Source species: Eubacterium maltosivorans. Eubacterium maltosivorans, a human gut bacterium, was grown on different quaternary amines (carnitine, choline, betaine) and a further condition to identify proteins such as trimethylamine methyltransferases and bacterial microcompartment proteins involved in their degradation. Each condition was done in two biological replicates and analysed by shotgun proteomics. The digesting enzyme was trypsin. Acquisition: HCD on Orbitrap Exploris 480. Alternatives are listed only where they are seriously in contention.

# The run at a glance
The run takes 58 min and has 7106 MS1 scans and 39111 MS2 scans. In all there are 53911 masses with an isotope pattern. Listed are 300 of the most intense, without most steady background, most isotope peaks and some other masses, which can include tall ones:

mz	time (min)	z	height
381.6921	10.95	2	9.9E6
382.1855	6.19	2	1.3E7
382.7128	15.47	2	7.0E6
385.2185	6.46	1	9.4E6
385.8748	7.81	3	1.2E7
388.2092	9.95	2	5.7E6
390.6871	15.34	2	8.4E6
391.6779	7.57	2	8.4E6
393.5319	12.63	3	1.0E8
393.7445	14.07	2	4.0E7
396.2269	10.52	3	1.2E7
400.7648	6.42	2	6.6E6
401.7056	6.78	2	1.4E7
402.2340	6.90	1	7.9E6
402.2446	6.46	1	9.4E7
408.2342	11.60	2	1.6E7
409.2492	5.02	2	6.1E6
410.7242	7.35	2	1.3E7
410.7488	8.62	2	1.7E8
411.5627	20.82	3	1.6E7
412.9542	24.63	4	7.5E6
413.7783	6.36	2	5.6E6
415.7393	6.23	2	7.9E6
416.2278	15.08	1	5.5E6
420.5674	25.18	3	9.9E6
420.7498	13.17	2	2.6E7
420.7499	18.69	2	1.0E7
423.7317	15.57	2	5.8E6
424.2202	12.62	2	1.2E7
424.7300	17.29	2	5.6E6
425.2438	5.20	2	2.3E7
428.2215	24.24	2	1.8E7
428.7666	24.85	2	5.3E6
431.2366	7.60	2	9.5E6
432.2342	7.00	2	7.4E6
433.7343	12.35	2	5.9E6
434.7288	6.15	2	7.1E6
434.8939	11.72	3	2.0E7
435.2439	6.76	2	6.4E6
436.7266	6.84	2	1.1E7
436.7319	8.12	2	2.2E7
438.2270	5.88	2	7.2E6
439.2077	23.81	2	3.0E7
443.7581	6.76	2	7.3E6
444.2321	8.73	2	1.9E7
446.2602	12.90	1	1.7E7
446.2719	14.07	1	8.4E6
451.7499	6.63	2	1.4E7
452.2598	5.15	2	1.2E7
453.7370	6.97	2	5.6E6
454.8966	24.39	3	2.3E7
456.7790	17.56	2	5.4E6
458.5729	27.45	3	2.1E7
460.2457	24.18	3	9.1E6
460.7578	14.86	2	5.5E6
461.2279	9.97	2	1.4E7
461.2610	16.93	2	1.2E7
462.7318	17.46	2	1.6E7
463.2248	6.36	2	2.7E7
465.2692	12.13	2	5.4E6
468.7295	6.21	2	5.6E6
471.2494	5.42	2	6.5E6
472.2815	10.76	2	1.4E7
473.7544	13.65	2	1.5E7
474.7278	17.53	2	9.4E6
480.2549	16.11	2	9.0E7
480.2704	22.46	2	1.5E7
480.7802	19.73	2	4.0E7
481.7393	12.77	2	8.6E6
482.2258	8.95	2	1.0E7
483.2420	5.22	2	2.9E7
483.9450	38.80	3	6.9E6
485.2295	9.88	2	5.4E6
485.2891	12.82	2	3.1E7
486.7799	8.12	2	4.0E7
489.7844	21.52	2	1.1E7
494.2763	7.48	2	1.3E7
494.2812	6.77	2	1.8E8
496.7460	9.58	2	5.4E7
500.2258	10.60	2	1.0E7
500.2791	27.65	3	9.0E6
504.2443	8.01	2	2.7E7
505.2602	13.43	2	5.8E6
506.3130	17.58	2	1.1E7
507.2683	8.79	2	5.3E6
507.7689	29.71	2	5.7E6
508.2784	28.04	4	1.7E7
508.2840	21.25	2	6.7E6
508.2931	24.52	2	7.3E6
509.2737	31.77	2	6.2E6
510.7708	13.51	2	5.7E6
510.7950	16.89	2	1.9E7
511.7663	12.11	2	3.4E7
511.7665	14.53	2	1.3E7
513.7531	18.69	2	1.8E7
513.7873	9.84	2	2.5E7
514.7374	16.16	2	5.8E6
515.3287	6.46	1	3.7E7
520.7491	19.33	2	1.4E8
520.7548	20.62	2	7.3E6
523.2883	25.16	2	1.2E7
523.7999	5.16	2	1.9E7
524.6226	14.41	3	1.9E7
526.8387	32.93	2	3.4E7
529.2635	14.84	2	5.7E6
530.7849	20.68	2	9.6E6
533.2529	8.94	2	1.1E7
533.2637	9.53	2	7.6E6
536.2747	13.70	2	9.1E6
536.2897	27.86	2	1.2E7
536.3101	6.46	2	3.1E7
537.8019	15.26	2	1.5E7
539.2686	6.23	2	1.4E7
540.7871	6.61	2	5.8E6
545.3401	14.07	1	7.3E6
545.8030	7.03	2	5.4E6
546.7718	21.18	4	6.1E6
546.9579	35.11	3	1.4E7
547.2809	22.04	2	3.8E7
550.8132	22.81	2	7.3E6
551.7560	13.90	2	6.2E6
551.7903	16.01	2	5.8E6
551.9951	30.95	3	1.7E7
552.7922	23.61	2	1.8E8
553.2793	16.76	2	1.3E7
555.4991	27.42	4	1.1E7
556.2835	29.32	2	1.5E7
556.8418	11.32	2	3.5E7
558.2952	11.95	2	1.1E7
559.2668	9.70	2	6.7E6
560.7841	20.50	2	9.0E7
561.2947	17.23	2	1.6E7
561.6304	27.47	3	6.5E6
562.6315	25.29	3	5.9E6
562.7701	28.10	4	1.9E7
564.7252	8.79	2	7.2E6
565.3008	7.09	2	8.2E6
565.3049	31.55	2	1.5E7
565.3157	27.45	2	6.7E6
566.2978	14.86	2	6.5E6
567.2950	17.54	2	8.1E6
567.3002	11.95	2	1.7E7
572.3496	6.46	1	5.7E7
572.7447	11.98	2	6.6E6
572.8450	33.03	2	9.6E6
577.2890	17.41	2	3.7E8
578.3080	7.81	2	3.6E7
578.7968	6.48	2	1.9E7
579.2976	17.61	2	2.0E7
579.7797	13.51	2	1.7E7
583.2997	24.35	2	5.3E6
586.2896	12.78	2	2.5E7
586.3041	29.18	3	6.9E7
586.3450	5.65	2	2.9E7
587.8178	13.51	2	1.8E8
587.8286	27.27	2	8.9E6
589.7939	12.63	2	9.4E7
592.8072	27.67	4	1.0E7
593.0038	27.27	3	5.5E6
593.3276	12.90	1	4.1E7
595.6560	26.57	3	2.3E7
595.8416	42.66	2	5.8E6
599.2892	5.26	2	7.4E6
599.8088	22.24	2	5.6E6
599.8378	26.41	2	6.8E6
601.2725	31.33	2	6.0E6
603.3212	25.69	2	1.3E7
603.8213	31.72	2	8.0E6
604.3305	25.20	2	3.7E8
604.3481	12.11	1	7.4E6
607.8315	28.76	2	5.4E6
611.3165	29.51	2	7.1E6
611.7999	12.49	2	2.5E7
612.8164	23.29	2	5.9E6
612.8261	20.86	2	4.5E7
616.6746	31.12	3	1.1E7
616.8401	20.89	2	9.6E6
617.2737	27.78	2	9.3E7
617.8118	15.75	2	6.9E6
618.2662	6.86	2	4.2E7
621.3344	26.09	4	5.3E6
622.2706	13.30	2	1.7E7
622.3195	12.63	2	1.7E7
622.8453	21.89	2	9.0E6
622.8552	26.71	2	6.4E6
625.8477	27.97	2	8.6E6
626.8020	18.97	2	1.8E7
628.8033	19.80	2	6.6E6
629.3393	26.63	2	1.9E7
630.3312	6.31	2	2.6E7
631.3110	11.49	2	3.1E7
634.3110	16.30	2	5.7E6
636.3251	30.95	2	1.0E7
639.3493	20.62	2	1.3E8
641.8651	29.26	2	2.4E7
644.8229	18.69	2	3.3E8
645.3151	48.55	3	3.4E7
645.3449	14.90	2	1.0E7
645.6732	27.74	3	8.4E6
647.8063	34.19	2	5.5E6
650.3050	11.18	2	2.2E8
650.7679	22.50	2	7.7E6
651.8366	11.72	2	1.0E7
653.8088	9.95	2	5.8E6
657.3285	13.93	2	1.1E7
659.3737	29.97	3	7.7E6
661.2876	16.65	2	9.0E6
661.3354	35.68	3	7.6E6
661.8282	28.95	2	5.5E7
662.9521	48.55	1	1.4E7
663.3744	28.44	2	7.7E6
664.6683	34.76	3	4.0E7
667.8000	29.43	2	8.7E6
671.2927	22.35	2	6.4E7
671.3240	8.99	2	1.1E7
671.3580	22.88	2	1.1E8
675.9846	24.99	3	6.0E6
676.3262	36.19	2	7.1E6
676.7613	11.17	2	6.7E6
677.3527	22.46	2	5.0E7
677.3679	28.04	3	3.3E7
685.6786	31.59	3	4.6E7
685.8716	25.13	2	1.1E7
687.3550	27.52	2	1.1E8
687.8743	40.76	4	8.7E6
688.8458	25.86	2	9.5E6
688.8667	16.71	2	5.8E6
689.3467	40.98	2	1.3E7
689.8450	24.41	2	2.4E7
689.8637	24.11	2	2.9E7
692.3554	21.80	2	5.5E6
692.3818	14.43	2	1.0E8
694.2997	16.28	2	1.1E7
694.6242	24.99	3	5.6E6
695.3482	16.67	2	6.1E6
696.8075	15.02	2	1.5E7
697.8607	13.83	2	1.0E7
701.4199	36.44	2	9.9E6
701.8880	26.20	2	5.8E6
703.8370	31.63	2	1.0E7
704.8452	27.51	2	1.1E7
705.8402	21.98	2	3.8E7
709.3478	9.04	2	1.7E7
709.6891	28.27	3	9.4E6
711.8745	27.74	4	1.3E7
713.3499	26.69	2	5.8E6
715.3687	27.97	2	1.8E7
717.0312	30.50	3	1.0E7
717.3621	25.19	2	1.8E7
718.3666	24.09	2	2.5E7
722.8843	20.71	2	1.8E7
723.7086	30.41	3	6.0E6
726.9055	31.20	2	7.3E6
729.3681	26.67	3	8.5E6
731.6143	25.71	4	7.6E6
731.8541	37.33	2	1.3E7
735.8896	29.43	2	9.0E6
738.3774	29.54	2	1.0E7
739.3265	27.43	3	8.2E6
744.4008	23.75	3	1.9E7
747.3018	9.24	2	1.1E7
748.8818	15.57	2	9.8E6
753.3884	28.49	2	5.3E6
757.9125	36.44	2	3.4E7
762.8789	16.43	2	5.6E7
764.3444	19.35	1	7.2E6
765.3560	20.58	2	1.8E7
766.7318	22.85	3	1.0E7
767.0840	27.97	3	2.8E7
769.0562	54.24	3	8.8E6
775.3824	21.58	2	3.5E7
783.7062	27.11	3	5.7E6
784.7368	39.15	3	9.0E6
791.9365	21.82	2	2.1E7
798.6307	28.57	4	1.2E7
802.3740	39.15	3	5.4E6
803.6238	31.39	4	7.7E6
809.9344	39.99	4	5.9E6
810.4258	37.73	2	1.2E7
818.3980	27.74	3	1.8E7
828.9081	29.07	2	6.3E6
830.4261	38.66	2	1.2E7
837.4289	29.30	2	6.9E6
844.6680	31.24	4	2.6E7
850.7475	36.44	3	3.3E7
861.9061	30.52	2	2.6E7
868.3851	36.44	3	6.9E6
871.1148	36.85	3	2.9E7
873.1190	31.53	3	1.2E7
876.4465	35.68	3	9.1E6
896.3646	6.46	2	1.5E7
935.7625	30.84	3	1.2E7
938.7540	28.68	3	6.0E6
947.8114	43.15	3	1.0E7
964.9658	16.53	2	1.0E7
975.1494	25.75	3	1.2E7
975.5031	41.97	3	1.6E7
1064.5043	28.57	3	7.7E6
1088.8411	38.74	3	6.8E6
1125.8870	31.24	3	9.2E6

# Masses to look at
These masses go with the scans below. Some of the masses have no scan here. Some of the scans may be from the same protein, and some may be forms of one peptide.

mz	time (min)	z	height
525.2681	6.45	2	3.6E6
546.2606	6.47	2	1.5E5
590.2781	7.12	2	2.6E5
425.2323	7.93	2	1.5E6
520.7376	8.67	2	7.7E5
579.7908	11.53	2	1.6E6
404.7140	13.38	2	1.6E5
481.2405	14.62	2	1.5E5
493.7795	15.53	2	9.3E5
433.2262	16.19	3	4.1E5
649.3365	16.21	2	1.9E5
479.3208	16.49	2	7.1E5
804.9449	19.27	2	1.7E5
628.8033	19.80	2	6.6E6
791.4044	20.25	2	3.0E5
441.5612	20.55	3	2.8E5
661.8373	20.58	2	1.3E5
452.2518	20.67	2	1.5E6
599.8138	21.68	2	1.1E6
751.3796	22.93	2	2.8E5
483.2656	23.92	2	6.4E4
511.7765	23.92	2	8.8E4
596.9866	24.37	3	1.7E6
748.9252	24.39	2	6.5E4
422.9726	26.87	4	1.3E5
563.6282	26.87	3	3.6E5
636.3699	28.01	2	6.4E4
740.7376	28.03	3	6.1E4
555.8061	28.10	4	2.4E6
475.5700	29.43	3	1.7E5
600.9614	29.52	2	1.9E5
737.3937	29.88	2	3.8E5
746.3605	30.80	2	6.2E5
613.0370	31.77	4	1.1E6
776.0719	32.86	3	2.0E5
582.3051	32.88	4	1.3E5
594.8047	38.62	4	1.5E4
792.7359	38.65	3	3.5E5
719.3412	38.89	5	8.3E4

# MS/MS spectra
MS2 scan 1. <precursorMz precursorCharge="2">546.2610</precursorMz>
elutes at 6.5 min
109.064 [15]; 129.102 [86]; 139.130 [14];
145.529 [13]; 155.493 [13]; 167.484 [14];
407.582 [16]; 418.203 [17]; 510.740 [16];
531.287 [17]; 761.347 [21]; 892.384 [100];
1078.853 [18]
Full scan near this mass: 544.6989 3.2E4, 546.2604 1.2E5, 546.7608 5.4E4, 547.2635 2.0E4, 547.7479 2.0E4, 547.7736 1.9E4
Interpretation: AKMDDLNER - 0.99
Protein: UDP-N-acetylenolpyruvoylglucosamine reductase (murB, A0A4P9C768)
Fragment assignments: y7 892.384, y6 761.347, y4 531.287, y3 418.203, y8^2 510.740

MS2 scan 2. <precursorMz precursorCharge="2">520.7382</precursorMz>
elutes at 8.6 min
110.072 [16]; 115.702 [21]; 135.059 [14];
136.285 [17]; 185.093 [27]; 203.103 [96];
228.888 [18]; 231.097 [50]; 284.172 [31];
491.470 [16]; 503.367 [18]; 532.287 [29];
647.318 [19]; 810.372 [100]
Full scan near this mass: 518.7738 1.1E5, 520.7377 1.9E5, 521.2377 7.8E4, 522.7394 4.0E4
Interpretation: TEYDTFHK - 0.99
Protein: Uncharacterized protein (CPZ25_008680, A0A4P9C9P0)
Fragment assignments: y6 810.372, a2 203.103, b2 231.097, y2 284.172, y4 532.287, y5 647.318, immonium H 110.072

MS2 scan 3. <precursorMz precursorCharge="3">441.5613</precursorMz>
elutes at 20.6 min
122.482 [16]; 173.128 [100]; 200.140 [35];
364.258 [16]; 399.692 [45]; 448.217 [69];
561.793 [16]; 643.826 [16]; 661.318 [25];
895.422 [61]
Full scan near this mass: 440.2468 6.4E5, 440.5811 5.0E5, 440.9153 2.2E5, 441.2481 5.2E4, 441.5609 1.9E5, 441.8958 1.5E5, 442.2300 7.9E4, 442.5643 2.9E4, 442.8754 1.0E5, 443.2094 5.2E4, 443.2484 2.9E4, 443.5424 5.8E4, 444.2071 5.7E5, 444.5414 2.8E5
Interpretation: SLNLPHEDELR - 0.90
Protein: Thioredoxin reductase (trxB, A0A4V1GMB9)
Fragment assignments: a2 173.128, y7^2 448.217, y7 895.422, y6^2 399.692, y5 661.318

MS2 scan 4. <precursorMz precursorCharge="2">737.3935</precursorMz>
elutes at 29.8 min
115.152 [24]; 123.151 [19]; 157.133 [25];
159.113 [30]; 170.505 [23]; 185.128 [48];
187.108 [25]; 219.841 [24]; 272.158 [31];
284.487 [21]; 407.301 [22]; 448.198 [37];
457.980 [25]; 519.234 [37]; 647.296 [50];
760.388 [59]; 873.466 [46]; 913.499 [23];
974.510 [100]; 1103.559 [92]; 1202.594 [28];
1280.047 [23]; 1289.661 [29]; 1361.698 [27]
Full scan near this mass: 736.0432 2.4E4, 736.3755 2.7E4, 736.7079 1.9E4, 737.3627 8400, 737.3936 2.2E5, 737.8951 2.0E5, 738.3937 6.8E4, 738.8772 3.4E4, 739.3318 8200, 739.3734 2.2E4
Interpretation: IASVETLIQAGEDK - 0.99
Protein: Uncharacterized protein (CPZ25_008680, A0A4P9C9P0)
Fragment assignments: y9 974.510, y10 1103.559, y7 760.388, y6 647.296, b2 185.128, y8 873.466, y5 519.234, y4 448.198, b3 272.158, int. SV-CO 159.113, y12 1289.661, int. SV 187.108, a2 157.133

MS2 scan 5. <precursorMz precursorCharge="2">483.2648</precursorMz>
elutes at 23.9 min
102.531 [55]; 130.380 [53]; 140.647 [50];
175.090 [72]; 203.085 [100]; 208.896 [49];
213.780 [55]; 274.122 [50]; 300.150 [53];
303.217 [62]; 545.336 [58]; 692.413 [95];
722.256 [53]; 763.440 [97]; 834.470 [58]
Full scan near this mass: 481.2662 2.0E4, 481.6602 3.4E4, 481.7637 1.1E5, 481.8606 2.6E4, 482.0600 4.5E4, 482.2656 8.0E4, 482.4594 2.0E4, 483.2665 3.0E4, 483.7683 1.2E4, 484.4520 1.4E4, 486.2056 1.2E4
Interpretation: MAAFLEKR - 0.99
Protein: short-chain-enoyl-CoA hydratase (CPZ25_015200, A0A4P9CAJ7)
Fragment assignments: b2 203.085, y6 763.440, y5 692.413, a2 175.090, y2 303.217, y4 545.336, y7 834.470, b3 274.122

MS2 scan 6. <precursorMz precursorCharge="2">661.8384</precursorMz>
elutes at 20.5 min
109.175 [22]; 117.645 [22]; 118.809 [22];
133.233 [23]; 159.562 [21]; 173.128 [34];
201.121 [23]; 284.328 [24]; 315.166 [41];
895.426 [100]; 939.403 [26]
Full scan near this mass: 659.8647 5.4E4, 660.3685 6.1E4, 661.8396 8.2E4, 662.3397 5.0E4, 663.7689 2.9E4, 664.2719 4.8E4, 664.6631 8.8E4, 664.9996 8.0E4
Interpretation: SLNLPHEDELR - 0.90
Protein: Thioredoxin reductase (trxB, A0A4V1GMB9)
Fragment assignments: y7 895.426, b3 315.166, a2 173.128, b2 201.121

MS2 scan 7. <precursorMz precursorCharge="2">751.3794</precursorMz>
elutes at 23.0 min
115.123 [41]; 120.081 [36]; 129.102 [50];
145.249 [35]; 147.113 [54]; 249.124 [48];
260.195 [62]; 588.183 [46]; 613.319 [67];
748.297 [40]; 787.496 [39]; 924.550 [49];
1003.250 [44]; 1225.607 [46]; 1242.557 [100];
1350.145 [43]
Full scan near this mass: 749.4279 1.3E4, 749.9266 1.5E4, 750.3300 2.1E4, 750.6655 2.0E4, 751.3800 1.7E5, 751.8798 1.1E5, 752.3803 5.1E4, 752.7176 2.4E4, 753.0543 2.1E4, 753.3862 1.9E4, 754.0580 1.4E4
Interpretation: FEGDEHLDTVVLK - 0.90
Protein: FAD-binding protein (CPZ25_013410, A0A4P9CC13)
Fragment assignments: b11 1242.557, y11^2 613.319, y2 260.195, y1 147.113, y1-H2O 129.102, y8 924.550, a2 249.124, y7 787.496, immonium F 120.081

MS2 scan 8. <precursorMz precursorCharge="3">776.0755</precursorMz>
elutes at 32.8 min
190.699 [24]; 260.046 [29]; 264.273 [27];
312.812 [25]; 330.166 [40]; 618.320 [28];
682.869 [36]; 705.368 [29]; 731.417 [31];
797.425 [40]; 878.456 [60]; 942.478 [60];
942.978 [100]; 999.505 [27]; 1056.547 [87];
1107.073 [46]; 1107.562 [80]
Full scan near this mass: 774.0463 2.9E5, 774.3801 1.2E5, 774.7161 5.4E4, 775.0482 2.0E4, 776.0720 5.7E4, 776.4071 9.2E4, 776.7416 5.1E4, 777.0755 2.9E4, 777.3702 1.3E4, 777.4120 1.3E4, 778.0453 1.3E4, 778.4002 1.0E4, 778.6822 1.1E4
Interpretation: ITDIQYIDRGYEKLESNIR - 0.90
Protein: UDP-N-acetylglucosamine 1-carboxyvinyltransferase (murA, A0A4P9CA44)
Fragment assignments: y15^2 M+1 942.978, y17^2 1056.547, y14^2 878.456, y15^2 942.478, y18^2 1107.073, b3 330.166, y11^2 682.869, y6 731.417, y5 618.320

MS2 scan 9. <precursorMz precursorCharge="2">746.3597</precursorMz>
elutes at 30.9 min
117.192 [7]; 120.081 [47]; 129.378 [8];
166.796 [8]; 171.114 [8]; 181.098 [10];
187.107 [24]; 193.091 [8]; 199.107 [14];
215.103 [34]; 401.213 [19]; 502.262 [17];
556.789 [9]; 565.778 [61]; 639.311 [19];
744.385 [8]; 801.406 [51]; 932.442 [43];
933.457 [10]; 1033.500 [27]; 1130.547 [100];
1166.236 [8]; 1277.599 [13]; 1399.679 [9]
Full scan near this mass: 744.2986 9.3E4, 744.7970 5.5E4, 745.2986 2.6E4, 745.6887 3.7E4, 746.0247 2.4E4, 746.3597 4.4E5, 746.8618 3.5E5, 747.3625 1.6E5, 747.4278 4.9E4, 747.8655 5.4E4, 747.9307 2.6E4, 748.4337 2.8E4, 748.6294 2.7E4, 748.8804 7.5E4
Interpretation: DVFPTMGELTPER - 0.99
Protein: Indolepyruvate oxidoreductase subunit IorA (iorA, A0A4P9C6R8)
Fragment assignments: y10 1130.547, y10^2 565.778, y7 801.406, immonium F 120.081, y8 932.442, b2 215.103, y9 1033.500, a2 187.107, y11^2 639.311, y3 401.213, y4 502.262, int. PT 199.107, int. PT-H2O 181.098, y6 744.385, int. PT-CO 171.114

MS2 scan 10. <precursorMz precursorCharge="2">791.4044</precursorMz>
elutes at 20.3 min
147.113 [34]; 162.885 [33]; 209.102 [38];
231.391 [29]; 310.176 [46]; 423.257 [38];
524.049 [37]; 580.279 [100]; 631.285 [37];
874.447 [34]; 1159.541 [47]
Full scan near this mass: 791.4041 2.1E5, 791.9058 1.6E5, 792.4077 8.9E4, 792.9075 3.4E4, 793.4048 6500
Interpretation: HAGDLHVTNVDIYK - 0.90
Protein: FAD-binding protein (CPZ25_013410, A0A4P9CC13)
Fragment assignments: b11^2 580.279, b11 1159.541, y2 310.176, b2 209.102, y3 423.257, b6 631.285, y1 147.113

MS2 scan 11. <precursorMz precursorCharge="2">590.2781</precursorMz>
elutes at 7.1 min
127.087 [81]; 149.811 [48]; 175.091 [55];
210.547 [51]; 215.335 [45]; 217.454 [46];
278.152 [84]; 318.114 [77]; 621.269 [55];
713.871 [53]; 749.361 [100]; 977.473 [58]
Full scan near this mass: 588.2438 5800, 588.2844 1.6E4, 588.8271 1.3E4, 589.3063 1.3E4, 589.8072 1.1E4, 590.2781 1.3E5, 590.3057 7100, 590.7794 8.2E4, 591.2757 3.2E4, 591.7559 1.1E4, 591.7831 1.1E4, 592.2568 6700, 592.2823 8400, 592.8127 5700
Interpretation: AMDIKNNDMK - 0.99
Protein: Indolepyruvate oxidoreductase subunit IorA (iorA, A0A4P9C6R8)
Fragment assignments: y6 749.361, y2 278.152, b3 318.114, y8 977.473, a2 175.091, y5 621.269

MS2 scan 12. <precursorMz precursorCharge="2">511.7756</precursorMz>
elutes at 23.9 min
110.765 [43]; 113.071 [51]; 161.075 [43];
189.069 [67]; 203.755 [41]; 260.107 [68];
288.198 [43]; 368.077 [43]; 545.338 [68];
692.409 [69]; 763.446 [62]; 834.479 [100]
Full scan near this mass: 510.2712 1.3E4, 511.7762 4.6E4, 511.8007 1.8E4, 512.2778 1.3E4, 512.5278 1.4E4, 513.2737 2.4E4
Relative to scan 5, this peptide measures about 57.02 Da heavier. The two peak together, so the shorter may have broken off the longer in the ion source. Recurring here: that scan's y4, y5, y6 and y7. Moved by the same mass: that scan's b2 to 260.107 (b3 here).
Interpretation: GMAAFLEKR - 0.99
Protein: short-chain-enoyl-CoA hydratase (CPZ25_015200, A0A4P9CAJ7)
Fragment assignments: y7 834.479, y5 692.409, b3 260.107, y4 545.338, b2 189.069, y6 763.446, a2 161.075

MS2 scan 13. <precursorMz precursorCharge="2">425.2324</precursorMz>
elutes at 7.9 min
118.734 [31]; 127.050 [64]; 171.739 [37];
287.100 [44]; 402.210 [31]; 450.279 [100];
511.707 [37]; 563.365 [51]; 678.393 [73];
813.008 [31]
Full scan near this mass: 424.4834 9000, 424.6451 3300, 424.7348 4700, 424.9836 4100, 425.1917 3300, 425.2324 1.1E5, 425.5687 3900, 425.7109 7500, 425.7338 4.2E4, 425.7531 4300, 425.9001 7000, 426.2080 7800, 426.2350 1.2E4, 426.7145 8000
Interpretation: GNDIFRK - 0.98
Protein: short-chain-enoyl-CoA hydratase (CPZ25_015200, A0A4P9CAJ7)
Fragment assignments: y3 450.279, y5 678.393, y4 563.365, b3 287.100

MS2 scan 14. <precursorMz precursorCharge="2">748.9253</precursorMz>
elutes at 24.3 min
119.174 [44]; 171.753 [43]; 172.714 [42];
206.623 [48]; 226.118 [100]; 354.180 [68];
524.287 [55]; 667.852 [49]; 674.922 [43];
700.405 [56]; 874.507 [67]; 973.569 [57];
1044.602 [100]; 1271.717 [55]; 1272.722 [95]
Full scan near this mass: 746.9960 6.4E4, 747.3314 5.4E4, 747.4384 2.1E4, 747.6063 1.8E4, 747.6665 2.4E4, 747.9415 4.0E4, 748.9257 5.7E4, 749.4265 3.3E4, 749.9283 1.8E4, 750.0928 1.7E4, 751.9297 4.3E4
Interpretation: PQGAVAVITIDREK - 0.90
Protein: short-chain-enoyl-CoA hydratase (CPZ25_015200, A0A4P9CAJ7)
Fragment assignments: y9 1044.602, b2 226.118, b4 354.180, y7 874.507, y8 973.569, y13^2 700.405, b6 524.287, y12 1271.717

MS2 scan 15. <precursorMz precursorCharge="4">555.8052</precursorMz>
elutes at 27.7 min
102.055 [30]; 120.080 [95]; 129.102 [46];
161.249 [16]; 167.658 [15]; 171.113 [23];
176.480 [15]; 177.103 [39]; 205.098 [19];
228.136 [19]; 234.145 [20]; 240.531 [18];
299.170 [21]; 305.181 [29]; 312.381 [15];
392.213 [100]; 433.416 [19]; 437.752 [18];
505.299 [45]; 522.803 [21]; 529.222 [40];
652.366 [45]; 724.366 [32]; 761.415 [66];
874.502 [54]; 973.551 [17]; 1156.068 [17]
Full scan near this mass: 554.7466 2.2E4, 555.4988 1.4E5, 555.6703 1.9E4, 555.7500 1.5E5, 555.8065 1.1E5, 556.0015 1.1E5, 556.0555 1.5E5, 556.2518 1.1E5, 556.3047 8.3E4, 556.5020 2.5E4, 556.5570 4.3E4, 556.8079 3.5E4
Interpretation: GFVKYEPQGAVAVITIDREK - 0.90
Protein: short-chain-enoyl-CoA hydratase (CPZ25_015200, A0A4P9CAJ7)
Fragment assignments: immonium F 120.080, y6 761.415, y7 874.502, y1-H2O 129.102, a2 177.103, b6 724.366, immonium E 102.055, int. AV 171.113, y9^2 522.803, int. GAVA 299.170, b2 205.098, int. GAV 228.136, y7^2 437.752, y8 973.551

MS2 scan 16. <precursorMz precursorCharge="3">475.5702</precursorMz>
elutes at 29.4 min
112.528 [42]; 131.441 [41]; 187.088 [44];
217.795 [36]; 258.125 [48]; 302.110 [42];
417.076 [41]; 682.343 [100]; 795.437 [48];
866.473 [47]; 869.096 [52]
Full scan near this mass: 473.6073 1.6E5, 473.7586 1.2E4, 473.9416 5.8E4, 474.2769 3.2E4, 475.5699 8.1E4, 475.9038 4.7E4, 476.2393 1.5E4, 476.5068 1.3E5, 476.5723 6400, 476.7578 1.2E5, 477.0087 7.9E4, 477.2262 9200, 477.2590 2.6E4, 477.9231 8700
Interpretation: AWDWALTYKDR - 0.90
Protein: Valine--tRNA ligase (valS, A0A4P9C404)
Fragment assignments: y5 682.343, b2 258.125, y6 795.437, y7 866.473

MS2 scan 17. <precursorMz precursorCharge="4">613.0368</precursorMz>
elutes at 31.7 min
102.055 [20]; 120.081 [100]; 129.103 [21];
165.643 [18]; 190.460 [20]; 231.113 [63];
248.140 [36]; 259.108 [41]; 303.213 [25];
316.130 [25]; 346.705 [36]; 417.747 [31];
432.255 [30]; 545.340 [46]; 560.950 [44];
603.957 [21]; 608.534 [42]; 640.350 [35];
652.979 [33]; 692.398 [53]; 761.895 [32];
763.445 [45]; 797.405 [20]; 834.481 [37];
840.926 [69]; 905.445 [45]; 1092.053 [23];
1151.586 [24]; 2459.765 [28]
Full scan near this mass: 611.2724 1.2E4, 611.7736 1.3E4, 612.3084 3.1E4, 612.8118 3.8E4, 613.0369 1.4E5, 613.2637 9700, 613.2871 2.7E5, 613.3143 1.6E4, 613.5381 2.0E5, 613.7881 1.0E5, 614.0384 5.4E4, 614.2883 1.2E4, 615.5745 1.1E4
Relative to scan 12, this peptide measures about 1426.58 Da heavier. Recurring here: that scan's y4, y5, y6 and y7.
Interpretation: QFGGCFESADQKEGMAAFLEKR - 0.99
Protein: short-chain-enoyl-CoA hydratase (CPZ25_015200, A0A4P9CAJ7)
Fragment assignments: immonium F 120.081, y15^2 840.926, y5 692.398, y4 545.340, y16^2 905.445, y6 763.445, y15^3 560.950, precursor-H2O^4 608.534, b2-NH3 259.108, y7 834.481, a2 248.140, y5^2 346.705, y11^2 640.350, y17^3 652.979, y13^2 761.895, y7^2 417.747, y3 432.255, b3-NH3 316.130, y2 303.213, y10 1151.586, y16^3 603.957, immonium E 102.055, y14^2 797.405

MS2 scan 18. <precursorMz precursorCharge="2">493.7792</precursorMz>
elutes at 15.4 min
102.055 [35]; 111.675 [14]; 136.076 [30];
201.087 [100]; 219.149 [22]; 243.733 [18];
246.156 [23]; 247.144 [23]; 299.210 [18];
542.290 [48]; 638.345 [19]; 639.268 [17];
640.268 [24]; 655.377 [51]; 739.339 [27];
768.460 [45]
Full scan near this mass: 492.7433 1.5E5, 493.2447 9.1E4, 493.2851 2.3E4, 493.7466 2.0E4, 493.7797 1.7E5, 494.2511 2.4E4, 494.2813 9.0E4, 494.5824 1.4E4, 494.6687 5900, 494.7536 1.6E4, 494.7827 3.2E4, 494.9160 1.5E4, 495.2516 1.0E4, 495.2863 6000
Interpretation: KAVNEIIEA - 0.99
Protein: Phosphoglucomutase (CPZ25_010905, A0A4P9C8Q9)
Fragment assignments: y2-H2O 201.087, b6 655.377, b5 542.290, b7 768.460, immonium E 102.055, b6-NH3 638.345, b3 299.210

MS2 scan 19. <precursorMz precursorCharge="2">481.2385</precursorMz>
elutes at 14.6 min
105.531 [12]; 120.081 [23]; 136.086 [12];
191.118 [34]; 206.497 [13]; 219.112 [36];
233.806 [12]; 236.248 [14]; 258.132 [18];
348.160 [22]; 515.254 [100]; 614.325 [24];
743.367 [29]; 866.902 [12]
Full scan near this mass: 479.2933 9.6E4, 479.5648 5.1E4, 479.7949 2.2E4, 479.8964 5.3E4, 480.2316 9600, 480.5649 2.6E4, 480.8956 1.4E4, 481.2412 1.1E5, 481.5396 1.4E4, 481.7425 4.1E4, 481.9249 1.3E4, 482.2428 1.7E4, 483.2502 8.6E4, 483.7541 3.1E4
Interpretation: AFEVPEGGR - 0.90
Protein: DNA gyrase subunit A (gyrA, A0A4P9C9J7)
Fragment assignments: y5 515.254, b2 219.112, a2 191.118, y7 743.367, y6 614.325, immonium F 120.081, y5^2 258.132

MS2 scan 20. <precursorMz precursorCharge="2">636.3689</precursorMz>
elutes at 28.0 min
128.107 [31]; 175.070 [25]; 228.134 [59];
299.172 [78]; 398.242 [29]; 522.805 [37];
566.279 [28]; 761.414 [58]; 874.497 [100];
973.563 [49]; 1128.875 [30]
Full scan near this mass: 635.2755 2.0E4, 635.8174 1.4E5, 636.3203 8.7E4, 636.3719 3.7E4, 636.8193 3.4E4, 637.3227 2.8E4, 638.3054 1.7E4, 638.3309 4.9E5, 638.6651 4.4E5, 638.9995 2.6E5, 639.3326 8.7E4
Relative to scan 14, the neutral mass is about 225.11 Da lighter. The peaks in common include scan 14's y7 and y8. Shifted by that mass: that scan's b6 to 299.172 (b4 here).
Interpretation: GAVAVITIDREK - 0.90
Protein: short-chain-enoyl-CoA hydratase (CPZ25_015200, A0A4P9CAJ7)
Fragment assignments: y7 874.497, b4 299.172, b3 228.134, y6 761.414, y8 973.563, y9^2 522.805, b5 398.242

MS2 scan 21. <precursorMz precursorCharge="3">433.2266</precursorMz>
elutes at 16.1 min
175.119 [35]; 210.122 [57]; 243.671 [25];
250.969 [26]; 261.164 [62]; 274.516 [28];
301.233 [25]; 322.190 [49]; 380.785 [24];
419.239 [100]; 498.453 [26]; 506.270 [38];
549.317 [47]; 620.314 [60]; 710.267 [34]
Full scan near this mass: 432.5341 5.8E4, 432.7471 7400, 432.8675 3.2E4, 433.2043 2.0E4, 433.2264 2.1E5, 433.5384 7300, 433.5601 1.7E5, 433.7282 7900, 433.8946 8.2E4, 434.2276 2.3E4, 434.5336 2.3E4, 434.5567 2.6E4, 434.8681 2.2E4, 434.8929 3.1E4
Interpretation: AIHNIENSPFR - 0.99
Protein: Amidophosphoribosyltransferase (CPZ25_004820, A0A2A5TA39)
Fragment assignments: y3 419.239, y5 620.314, y3^2 210.122, b3 322.190, b5 549.317, y4 506.270, y1 175.119

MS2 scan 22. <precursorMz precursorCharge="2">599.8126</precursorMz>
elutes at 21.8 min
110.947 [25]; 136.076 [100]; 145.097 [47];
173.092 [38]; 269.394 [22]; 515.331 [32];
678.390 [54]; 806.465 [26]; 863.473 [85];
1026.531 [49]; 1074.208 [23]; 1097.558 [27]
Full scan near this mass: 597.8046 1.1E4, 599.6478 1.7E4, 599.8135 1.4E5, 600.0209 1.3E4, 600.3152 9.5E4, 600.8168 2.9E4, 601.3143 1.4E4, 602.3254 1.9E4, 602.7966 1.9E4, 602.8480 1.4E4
Interpretation: TAYGQYLINR - 0.99
Protein: Glucose-1-phosphate thymidylyltransferase (rfbA, A0A4P9C7Z4)
Fragment assignments: immonium Y 136.076, y7 863.473, y5 678.390, y8 1026.531, a2 145.097, b2 173.092, y4 515.331, y9 1097.558, y6 806.465

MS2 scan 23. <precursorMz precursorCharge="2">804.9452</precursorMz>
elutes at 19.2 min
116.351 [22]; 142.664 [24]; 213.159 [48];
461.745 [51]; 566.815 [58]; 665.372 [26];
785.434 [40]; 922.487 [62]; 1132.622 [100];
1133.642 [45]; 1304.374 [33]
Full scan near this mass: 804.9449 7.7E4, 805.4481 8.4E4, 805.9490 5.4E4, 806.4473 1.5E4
Interpretation: VIYTPIHGSGNVPVR - 0.90
Protein: Phosphoglucomutase (CPZ25_010905, A0A4P9C8Q9)
Fragment assignments: y11 1132.622, y9 922.487, y11^2 566.815, y9^2 461.745, b2 213.159, y8 785.434

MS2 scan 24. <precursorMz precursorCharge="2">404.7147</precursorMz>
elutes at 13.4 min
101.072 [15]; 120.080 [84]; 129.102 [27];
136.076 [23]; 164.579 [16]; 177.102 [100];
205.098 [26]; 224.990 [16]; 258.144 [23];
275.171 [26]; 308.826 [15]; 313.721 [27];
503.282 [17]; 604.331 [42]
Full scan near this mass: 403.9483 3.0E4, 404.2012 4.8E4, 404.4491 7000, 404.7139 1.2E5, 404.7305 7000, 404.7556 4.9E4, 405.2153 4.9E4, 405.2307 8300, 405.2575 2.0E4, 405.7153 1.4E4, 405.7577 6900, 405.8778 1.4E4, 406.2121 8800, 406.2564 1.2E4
Interpretation: GFTLDQK - 0.75
Protein: Trimethylamine methyltransferase (CPZ25_005915, A0A2A5T8J3), if the peptide is right
Fragment assignments: a2 177.102, immonium F 120.080, y5 604.331, y1-H2O 129.102, b2 205.098, y2 275.171, y2-NH3 258.144, y4 503.282, immonium Q 101.072

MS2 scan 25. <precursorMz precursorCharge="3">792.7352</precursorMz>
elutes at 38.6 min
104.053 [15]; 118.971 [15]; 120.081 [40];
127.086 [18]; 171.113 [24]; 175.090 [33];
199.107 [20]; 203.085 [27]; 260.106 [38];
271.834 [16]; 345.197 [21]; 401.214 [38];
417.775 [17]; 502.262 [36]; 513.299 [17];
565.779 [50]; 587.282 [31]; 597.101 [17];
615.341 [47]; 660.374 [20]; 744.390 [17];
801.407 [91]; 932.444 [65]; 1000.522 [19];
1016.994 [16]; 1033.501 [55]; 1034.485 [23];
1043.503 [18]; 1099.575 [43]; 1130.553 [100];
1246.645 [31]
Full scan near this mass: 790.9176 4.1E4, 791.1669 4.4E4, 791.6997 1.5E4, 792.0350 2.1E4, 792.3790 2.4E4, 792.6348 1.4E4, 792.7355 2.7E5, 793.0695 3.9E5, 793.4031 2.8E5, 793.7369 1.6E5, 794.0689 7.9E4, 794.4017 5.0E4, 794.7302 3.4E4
Relative to scan 9, this peptide measures about 884.48 Da heavier. The peaks in common include scan 9's y3, y4, y6, y7, y8, y9, y10 and y10^2. Shifted by that mass: that scan's b2 to 1099.575 (b11 here).
Interpretation: AMGIDVIGKDVFPTMGELTPER - 0.99
Protein: Indolepyruvate oxidoreductase subunit IorA (iorA, A0A4P9C6R8)
Fragment assignments: y10 1130.553, y7 801.407, y8 932.444, y9 1033.501, y10^2 565.779, y5 615.341, b11 1099.575, immonium F 120.081, b3 260.106, y3 401.214, y4 502.262, a2 175.090, b6 587.282, b12 1246.645, b2 203.085, int. GI 171.113, int. PT 199.107, b10 1000.522, y6 744.390, immonium M 104.053

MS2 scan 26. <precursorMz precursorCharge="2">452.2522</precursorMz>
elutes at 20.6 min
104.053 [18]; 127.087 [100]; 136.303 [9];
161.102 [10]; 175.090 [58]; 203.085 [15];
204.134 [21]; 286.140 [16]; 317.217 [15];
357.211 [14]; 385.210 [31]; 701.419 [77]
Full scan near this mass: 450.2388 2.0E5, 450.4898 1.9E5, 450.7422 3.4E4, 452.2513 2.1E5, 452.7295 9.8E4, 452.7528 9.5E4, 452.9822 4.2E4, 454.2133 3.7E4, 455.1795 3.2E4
Interpretation: AMGIDVIGK - 0.90
Protein: Indolepyruvate oxidoreductase subunit IorA (iorA, A0A4P9C6R8)
Fragment assignments: y7 701.419, a2 175.090, int. GIDV 385.210, y2 204.134, immonium M 104.053, int. GID 286.140, y3 317.217, b2 203.085

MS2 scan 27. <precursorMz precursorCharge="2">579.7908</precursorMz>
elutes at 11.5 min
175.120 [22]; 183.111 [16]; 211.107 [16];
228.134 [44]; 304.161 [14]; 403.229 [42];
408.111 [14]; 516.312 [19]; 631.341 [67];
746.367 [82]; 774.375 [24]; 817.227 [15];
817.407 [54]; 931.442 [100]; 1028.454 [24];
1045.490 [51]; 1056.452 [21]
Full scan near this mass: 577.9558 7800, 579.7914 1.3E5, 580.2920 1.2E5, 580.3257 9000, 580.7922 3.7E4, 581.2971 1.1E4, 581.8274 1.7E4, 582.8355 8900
Interpretation: INNADDIVER - 0.99
Protein: Amidophosphoribosyltransferase (CPZ25_004820, A0A2A5TA39)
Fragment assignments: y8 931.442, y6 746.367, y5 631.341, y7 817.407, y9 1045.490, b2 228.134, y3 403.229, y1 175.120, y4 516.312, b2-NH3 211.107, y2 304.161

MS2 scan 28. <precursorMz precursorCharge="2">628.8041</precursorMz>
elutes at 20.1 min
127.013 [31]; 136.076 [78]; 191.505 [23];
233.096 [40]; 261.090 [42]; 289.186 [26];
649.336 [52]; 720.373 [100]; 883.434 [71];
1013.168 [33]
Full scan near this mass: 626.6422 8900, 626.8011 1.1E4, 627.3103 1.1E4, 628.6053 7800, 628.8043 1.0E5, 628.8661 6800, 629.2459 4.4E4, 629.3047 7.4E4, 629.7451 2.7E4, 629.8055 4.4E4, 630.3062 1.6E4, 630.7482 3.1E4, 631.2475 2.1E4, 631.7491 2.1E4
Interpretation: EMLYACTNIKA - 0.90
Protein: short-chain-enoyl-CoA hydratase (CPZ25_015200, A0A4P9CAJ7)
Fragment assignments: y7 720.373, immonium Y 136.076, y8 883.434, y6 649.336, b2 261.090, a2 233.096

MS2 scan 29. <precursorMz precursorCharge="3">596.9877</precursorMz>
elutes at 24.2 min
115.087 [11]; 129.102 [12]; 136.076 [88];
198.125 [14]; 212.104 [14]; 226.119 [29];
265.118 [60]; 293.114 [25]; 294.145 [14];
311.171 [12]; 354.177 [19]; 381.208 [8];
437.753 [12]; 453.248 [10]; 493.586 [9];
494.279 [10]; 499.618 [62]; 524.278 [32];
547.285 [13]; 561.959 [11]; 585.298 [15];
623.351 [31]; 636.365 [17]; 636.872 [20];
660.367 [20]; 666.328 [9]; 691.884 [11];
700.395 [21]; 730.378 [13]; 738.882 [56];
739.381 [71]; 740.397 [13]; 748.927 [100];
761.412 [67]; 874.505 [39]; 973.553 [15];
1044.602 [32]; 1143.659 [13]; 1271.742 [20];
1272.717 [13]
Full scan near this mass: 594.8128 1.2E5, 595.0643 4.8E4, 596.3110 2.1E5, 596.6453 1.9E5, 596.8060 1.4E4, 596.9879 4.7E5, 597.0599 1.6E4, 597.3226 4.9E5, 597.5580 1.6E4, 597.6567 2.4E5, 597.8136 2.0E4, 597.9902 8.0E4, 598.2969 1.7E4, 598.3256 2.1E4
Against scan 14, the neutral mass is about 292.11 Da heavier. The two peak together, so the shorter may have broken off the longer in the ion source. Recurring here: scan 14's y7, y8, y9, y12 and y13^2.
Interpretation: YEPQGAVAVITIDREK - 0.99
Protein: short-chain-enoyl-CoA hydratase (CPZ25_015200, A0A4P9CAJ7)
Fragment assignments: y14^2 748.927, immonium Y 136.076, y6 761.412, y14^3 499.618, a2 265.118, y7 874.505, int. PQGAVA 524.278, y9 1044.602, int. PQ 226.119, b2 293.114, y13^2 700.395, y12 1271.742, y5 660.367, y12^2 M+1 636.872, int. PQGA 354.177, y12^2 636.365, y8 973.553, int. PQ-CO 198.125, y10 1143.659, y4 547.285, y1-H2O 129.102, y7^2 437.753, y13-NH3^2 691.884, int. PQGAV 453.248, y6^2 381.208

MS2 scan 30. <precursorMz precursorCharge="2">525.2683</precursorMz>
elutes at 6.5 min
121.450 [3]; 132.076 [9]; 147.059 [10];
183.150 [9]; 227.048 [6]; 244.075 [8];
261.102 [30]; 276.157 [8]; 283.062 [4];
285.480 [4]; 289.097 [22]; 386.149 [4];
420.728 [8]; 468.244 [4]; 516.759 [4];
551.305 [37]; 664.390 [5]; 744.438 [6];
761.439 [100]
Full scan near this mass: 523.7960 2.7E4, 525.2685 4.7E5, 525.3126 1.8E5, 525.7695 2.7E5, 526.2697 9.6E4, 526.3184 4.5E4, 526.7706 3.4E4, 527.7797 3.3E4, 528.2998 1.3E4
Interpretation: NC[Propionamide]PLPAHAR - 0.90
Protein: Indolepyruvate oxidoreductase subunit IorA (iorA, A0A4P9C6R8)
Fragment assignments: y7 761.439, y5 551.305, a2 261.102, b2 289.097, y5^2 276.157, y6 664.390, b3 386.149, y8^2 468.244, precursor-NH3^2 516.759

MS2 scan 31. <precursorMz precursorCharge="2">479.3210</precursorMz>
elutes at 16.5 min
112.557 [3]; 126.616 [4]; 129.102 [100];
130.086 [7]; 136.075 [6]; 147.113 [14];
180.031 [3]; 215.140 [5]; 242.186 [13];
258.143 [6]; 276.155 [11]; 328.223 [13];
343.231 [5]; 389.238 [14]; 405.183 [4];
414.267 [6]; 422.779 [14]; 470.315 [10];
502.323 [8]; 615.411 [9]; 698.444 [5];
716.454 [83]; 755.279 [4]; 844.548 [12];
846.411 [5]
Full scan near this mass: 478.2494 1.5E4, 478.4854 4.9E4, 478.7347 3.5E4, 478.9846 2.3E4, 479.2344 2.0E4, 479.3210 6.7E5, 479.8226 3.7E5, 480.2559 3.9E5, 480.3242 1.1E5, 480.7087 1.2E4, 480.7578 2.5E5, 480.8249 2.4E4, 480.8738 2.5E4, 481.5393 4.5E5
Interpretation: LKTLLIEK - 0.99
Protein: FAD-binding protein (CPZ25_013410, A0A4P9CC13)
Fragment assignments: y1-H2O 129.102, y6 716.454, y3 389.238, y1 147.113, y7^2 422.779, int. TLL 328.223, b2 242.186, y7 844.548, y2 276.155, precursor-H2O^2 470.315, y5 615.411, y4 502.323, y1-NH3 130.086, y2-H2O 258.143, y7-NH3^2 414.267, b3 343.231, int. TL 215.140, y6-H2O 698.444

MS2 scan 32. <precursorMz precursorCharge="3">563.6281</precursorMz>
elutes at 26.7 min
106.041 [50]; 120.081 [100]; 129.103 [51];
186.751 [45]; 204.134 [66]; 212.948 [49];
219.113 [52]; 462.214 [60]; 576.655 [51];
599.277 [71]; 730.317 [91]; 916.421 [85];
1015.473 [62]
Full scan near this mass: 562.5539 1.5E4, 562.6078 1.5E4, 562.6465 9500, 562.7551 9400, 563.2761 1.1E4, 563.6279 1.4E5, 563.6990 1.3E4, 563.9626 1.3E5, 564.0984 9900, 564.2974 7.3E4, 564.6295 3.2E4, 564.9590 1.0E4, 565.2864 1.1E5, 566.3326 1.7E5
Interpretation: FADKVIVSVMHEEGK - 0.99
Protein: FAD-binding protein (CPZ25_013410, A0A4P9CC13)
Fragment assignments: immonium F 120.081, y6 730.317, y8 916.421, y5 599.277, y2 204.134, y9 1015.473, y4 462.214, b2 219.113, y1-H2O 129.103

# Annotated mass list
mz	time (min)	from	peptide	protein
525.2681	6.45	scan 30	NC[Propionamide]PLPAHAR	iorA
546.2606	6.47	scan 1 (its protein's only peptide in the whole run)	AKMDDLNER	murB (rests on one peptide)
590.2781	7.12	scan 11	AMDIKNNDMK	iorA
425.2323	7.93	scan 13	GNDIFRK	short-chain-enoyl-CoA hydratase (A0A4P9CAJ7)
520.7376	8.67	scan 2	TEYDTFHK	Uncharacterized protein (A0A4P9C9P0)
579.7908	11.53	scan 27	INNADDIVER	Amidophosphoribosyltransferase (A0A2A5TA39)
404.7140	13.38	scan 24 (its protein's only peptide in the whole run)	GFTLDQK (uncertain)	Trimethylamine methyltransferase (A0A2A5T8J3), if the peptide is right (rests on one peptide)
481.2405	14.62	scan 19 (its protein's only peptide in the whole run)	AFEVPEGGR	gyrA (rests on one peptide)
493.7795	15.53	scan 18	KAVNEIIEA	Phosphoglucomutase (A0A4P9C8Q9)
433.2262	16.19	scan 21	AIHNIENSPFR	Amidophosphoribosyltransferase (A0A2A5TA39)
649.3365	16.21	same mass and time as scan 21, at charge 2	AIHNIENSPFR	Amidophosphoribosyltransferase (A0A2A5TA39)
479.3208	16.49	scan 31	LKTLLIEK	FAD-binding protein (A0A4P9CC13)
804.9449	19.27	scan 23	VIYTPIHGSGNVPVR	Phosphoglucomutase (A0A4P9C8Q9)
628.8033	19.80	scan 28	EMLYACTNIKA	short-chain-enoyl-CoA hydratase (A0A4P9CAJ7)
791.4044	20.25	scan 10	HAGDLHVTNVDIYK	FAD-binding protein (A0A4P9CC13)
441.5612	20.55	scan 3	SLNLPHEDELR	trxB
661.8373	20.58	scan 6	SLNLPHEDELR	trxB
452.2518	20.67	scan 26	AMGIDVIGK	iorA
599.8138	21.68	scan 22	TAYGQYLINR	rfbA
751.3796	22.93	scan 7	FEGDEHLDTVVLK	FAD-binding protein (A0A4P9CC13)
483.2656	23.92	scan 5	MAAFLEKR	short-chain-enoyl-CoA hydratase (A0A4P9CAJ7)
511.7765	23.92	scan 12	GMAAFLEKR	short-chain-enoyl-CoA hydratase (A0A4P9CAJ7)
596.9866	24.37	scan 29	YEPQGAVAVITIDREK	short-chain-enoyl-CoA hydratase (A0A4P9CAJ7)
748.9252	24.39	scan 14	PQGAVAVITIDREK	short-chain-enoyl-CoA hydratase (A0A4P9CAJ7)
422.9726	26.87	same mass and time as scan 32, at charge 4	FADKVIVSVMHEEGK	FAD-binding protein (A0A4P9CC13)
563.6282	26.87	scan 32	FADKVIVSVMHEEGK	FAD-binding protein (A0A4P9CC13)
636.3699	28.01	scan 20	GAVAVITIDREK	short-chain-enoyl-CoA hydratase (A0A4P9CAJ7)
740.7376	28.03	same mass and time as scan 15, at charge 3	GFVKYEPQGAVAVITIDREK	short-chain-enoyl-CoA hydratase (A0A4P9CAJ7)
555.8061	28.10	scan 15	GFVKYEPQGAVAVITIDREK	short-chain-enoyl-CoA hydratase (A0A4P9CAJ7)
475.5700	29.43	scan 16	AWDWALTYKDR	valS
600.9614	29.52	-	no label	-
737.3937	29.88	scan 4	IASVETLIQAGEDK	Uncharacterized protein (A0A4P9C9P0)
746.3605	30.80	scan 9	DVFPTMGELTPER	iorA
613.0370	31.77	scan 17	QFGGCFESADQKEGMAAFLEKR	short-chain-enoyl-CoA hydratase (A0A4P9CAJ7)
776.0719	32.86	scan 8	ITDIQYIDRGYEKLESNIR	murA
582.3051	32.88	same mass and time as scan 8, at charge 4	ITDIQYIDRGYEKLESNIR	murA
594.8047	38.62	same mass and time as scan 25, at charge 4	AMGIDVIGKDVFPTMGELTPER	iorA
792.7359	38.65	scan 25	AMGIDVIGKDVFPTMGELTPER	iorA
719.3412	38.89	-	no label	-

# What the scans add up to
- Scans 2 and 4: 2 peptides of Uncharacterized protein (CPZ25_008680, A0A4P9C9P0). These scans cover residues 22-35 and 51-58 of its 116 residues.
- Scans 5, 12, 13, 14, 15, 17, 20, 28 and 29: 9 peptides of short-chain-enoyl-CoA hydratase (CPZ25_015200, A0A4P9CAJ7). These scans cover residues 2-21, 83-89, 157-167 and 229-250 of its 258 residues.
- Scans 7, 10, 31 and 32: 4 peptides of FAD-binding protein (CPZ25_013410, A0A4P9CC13). These scans cover residues 31-38, 170-184, 212-224 and 352-365 of its 407 residues.
- Scans 9, 11, 25, 26 and 30: 5 peptides of Indolepyruvate oxidoreductase subunit IorA (iorA, A0A4P9C6R8). These scans cover residues 189-197, 291-312 and 397-406 of its 594 residues.
- Scans 18 and 23: 2 peptides of Phosphoglucomutase (CPZ25_010905, A0A4P9C8Q9). These scans cover residues 228-242 and 559-567 of its 567 residues.
- Scans 21 and 27: 2 peptides of Amidophosphoribosyltransferase (CPZ25_004820, A0A2A5TA39). These scans cover residues 46-56 and 100-109 of its 469 residues.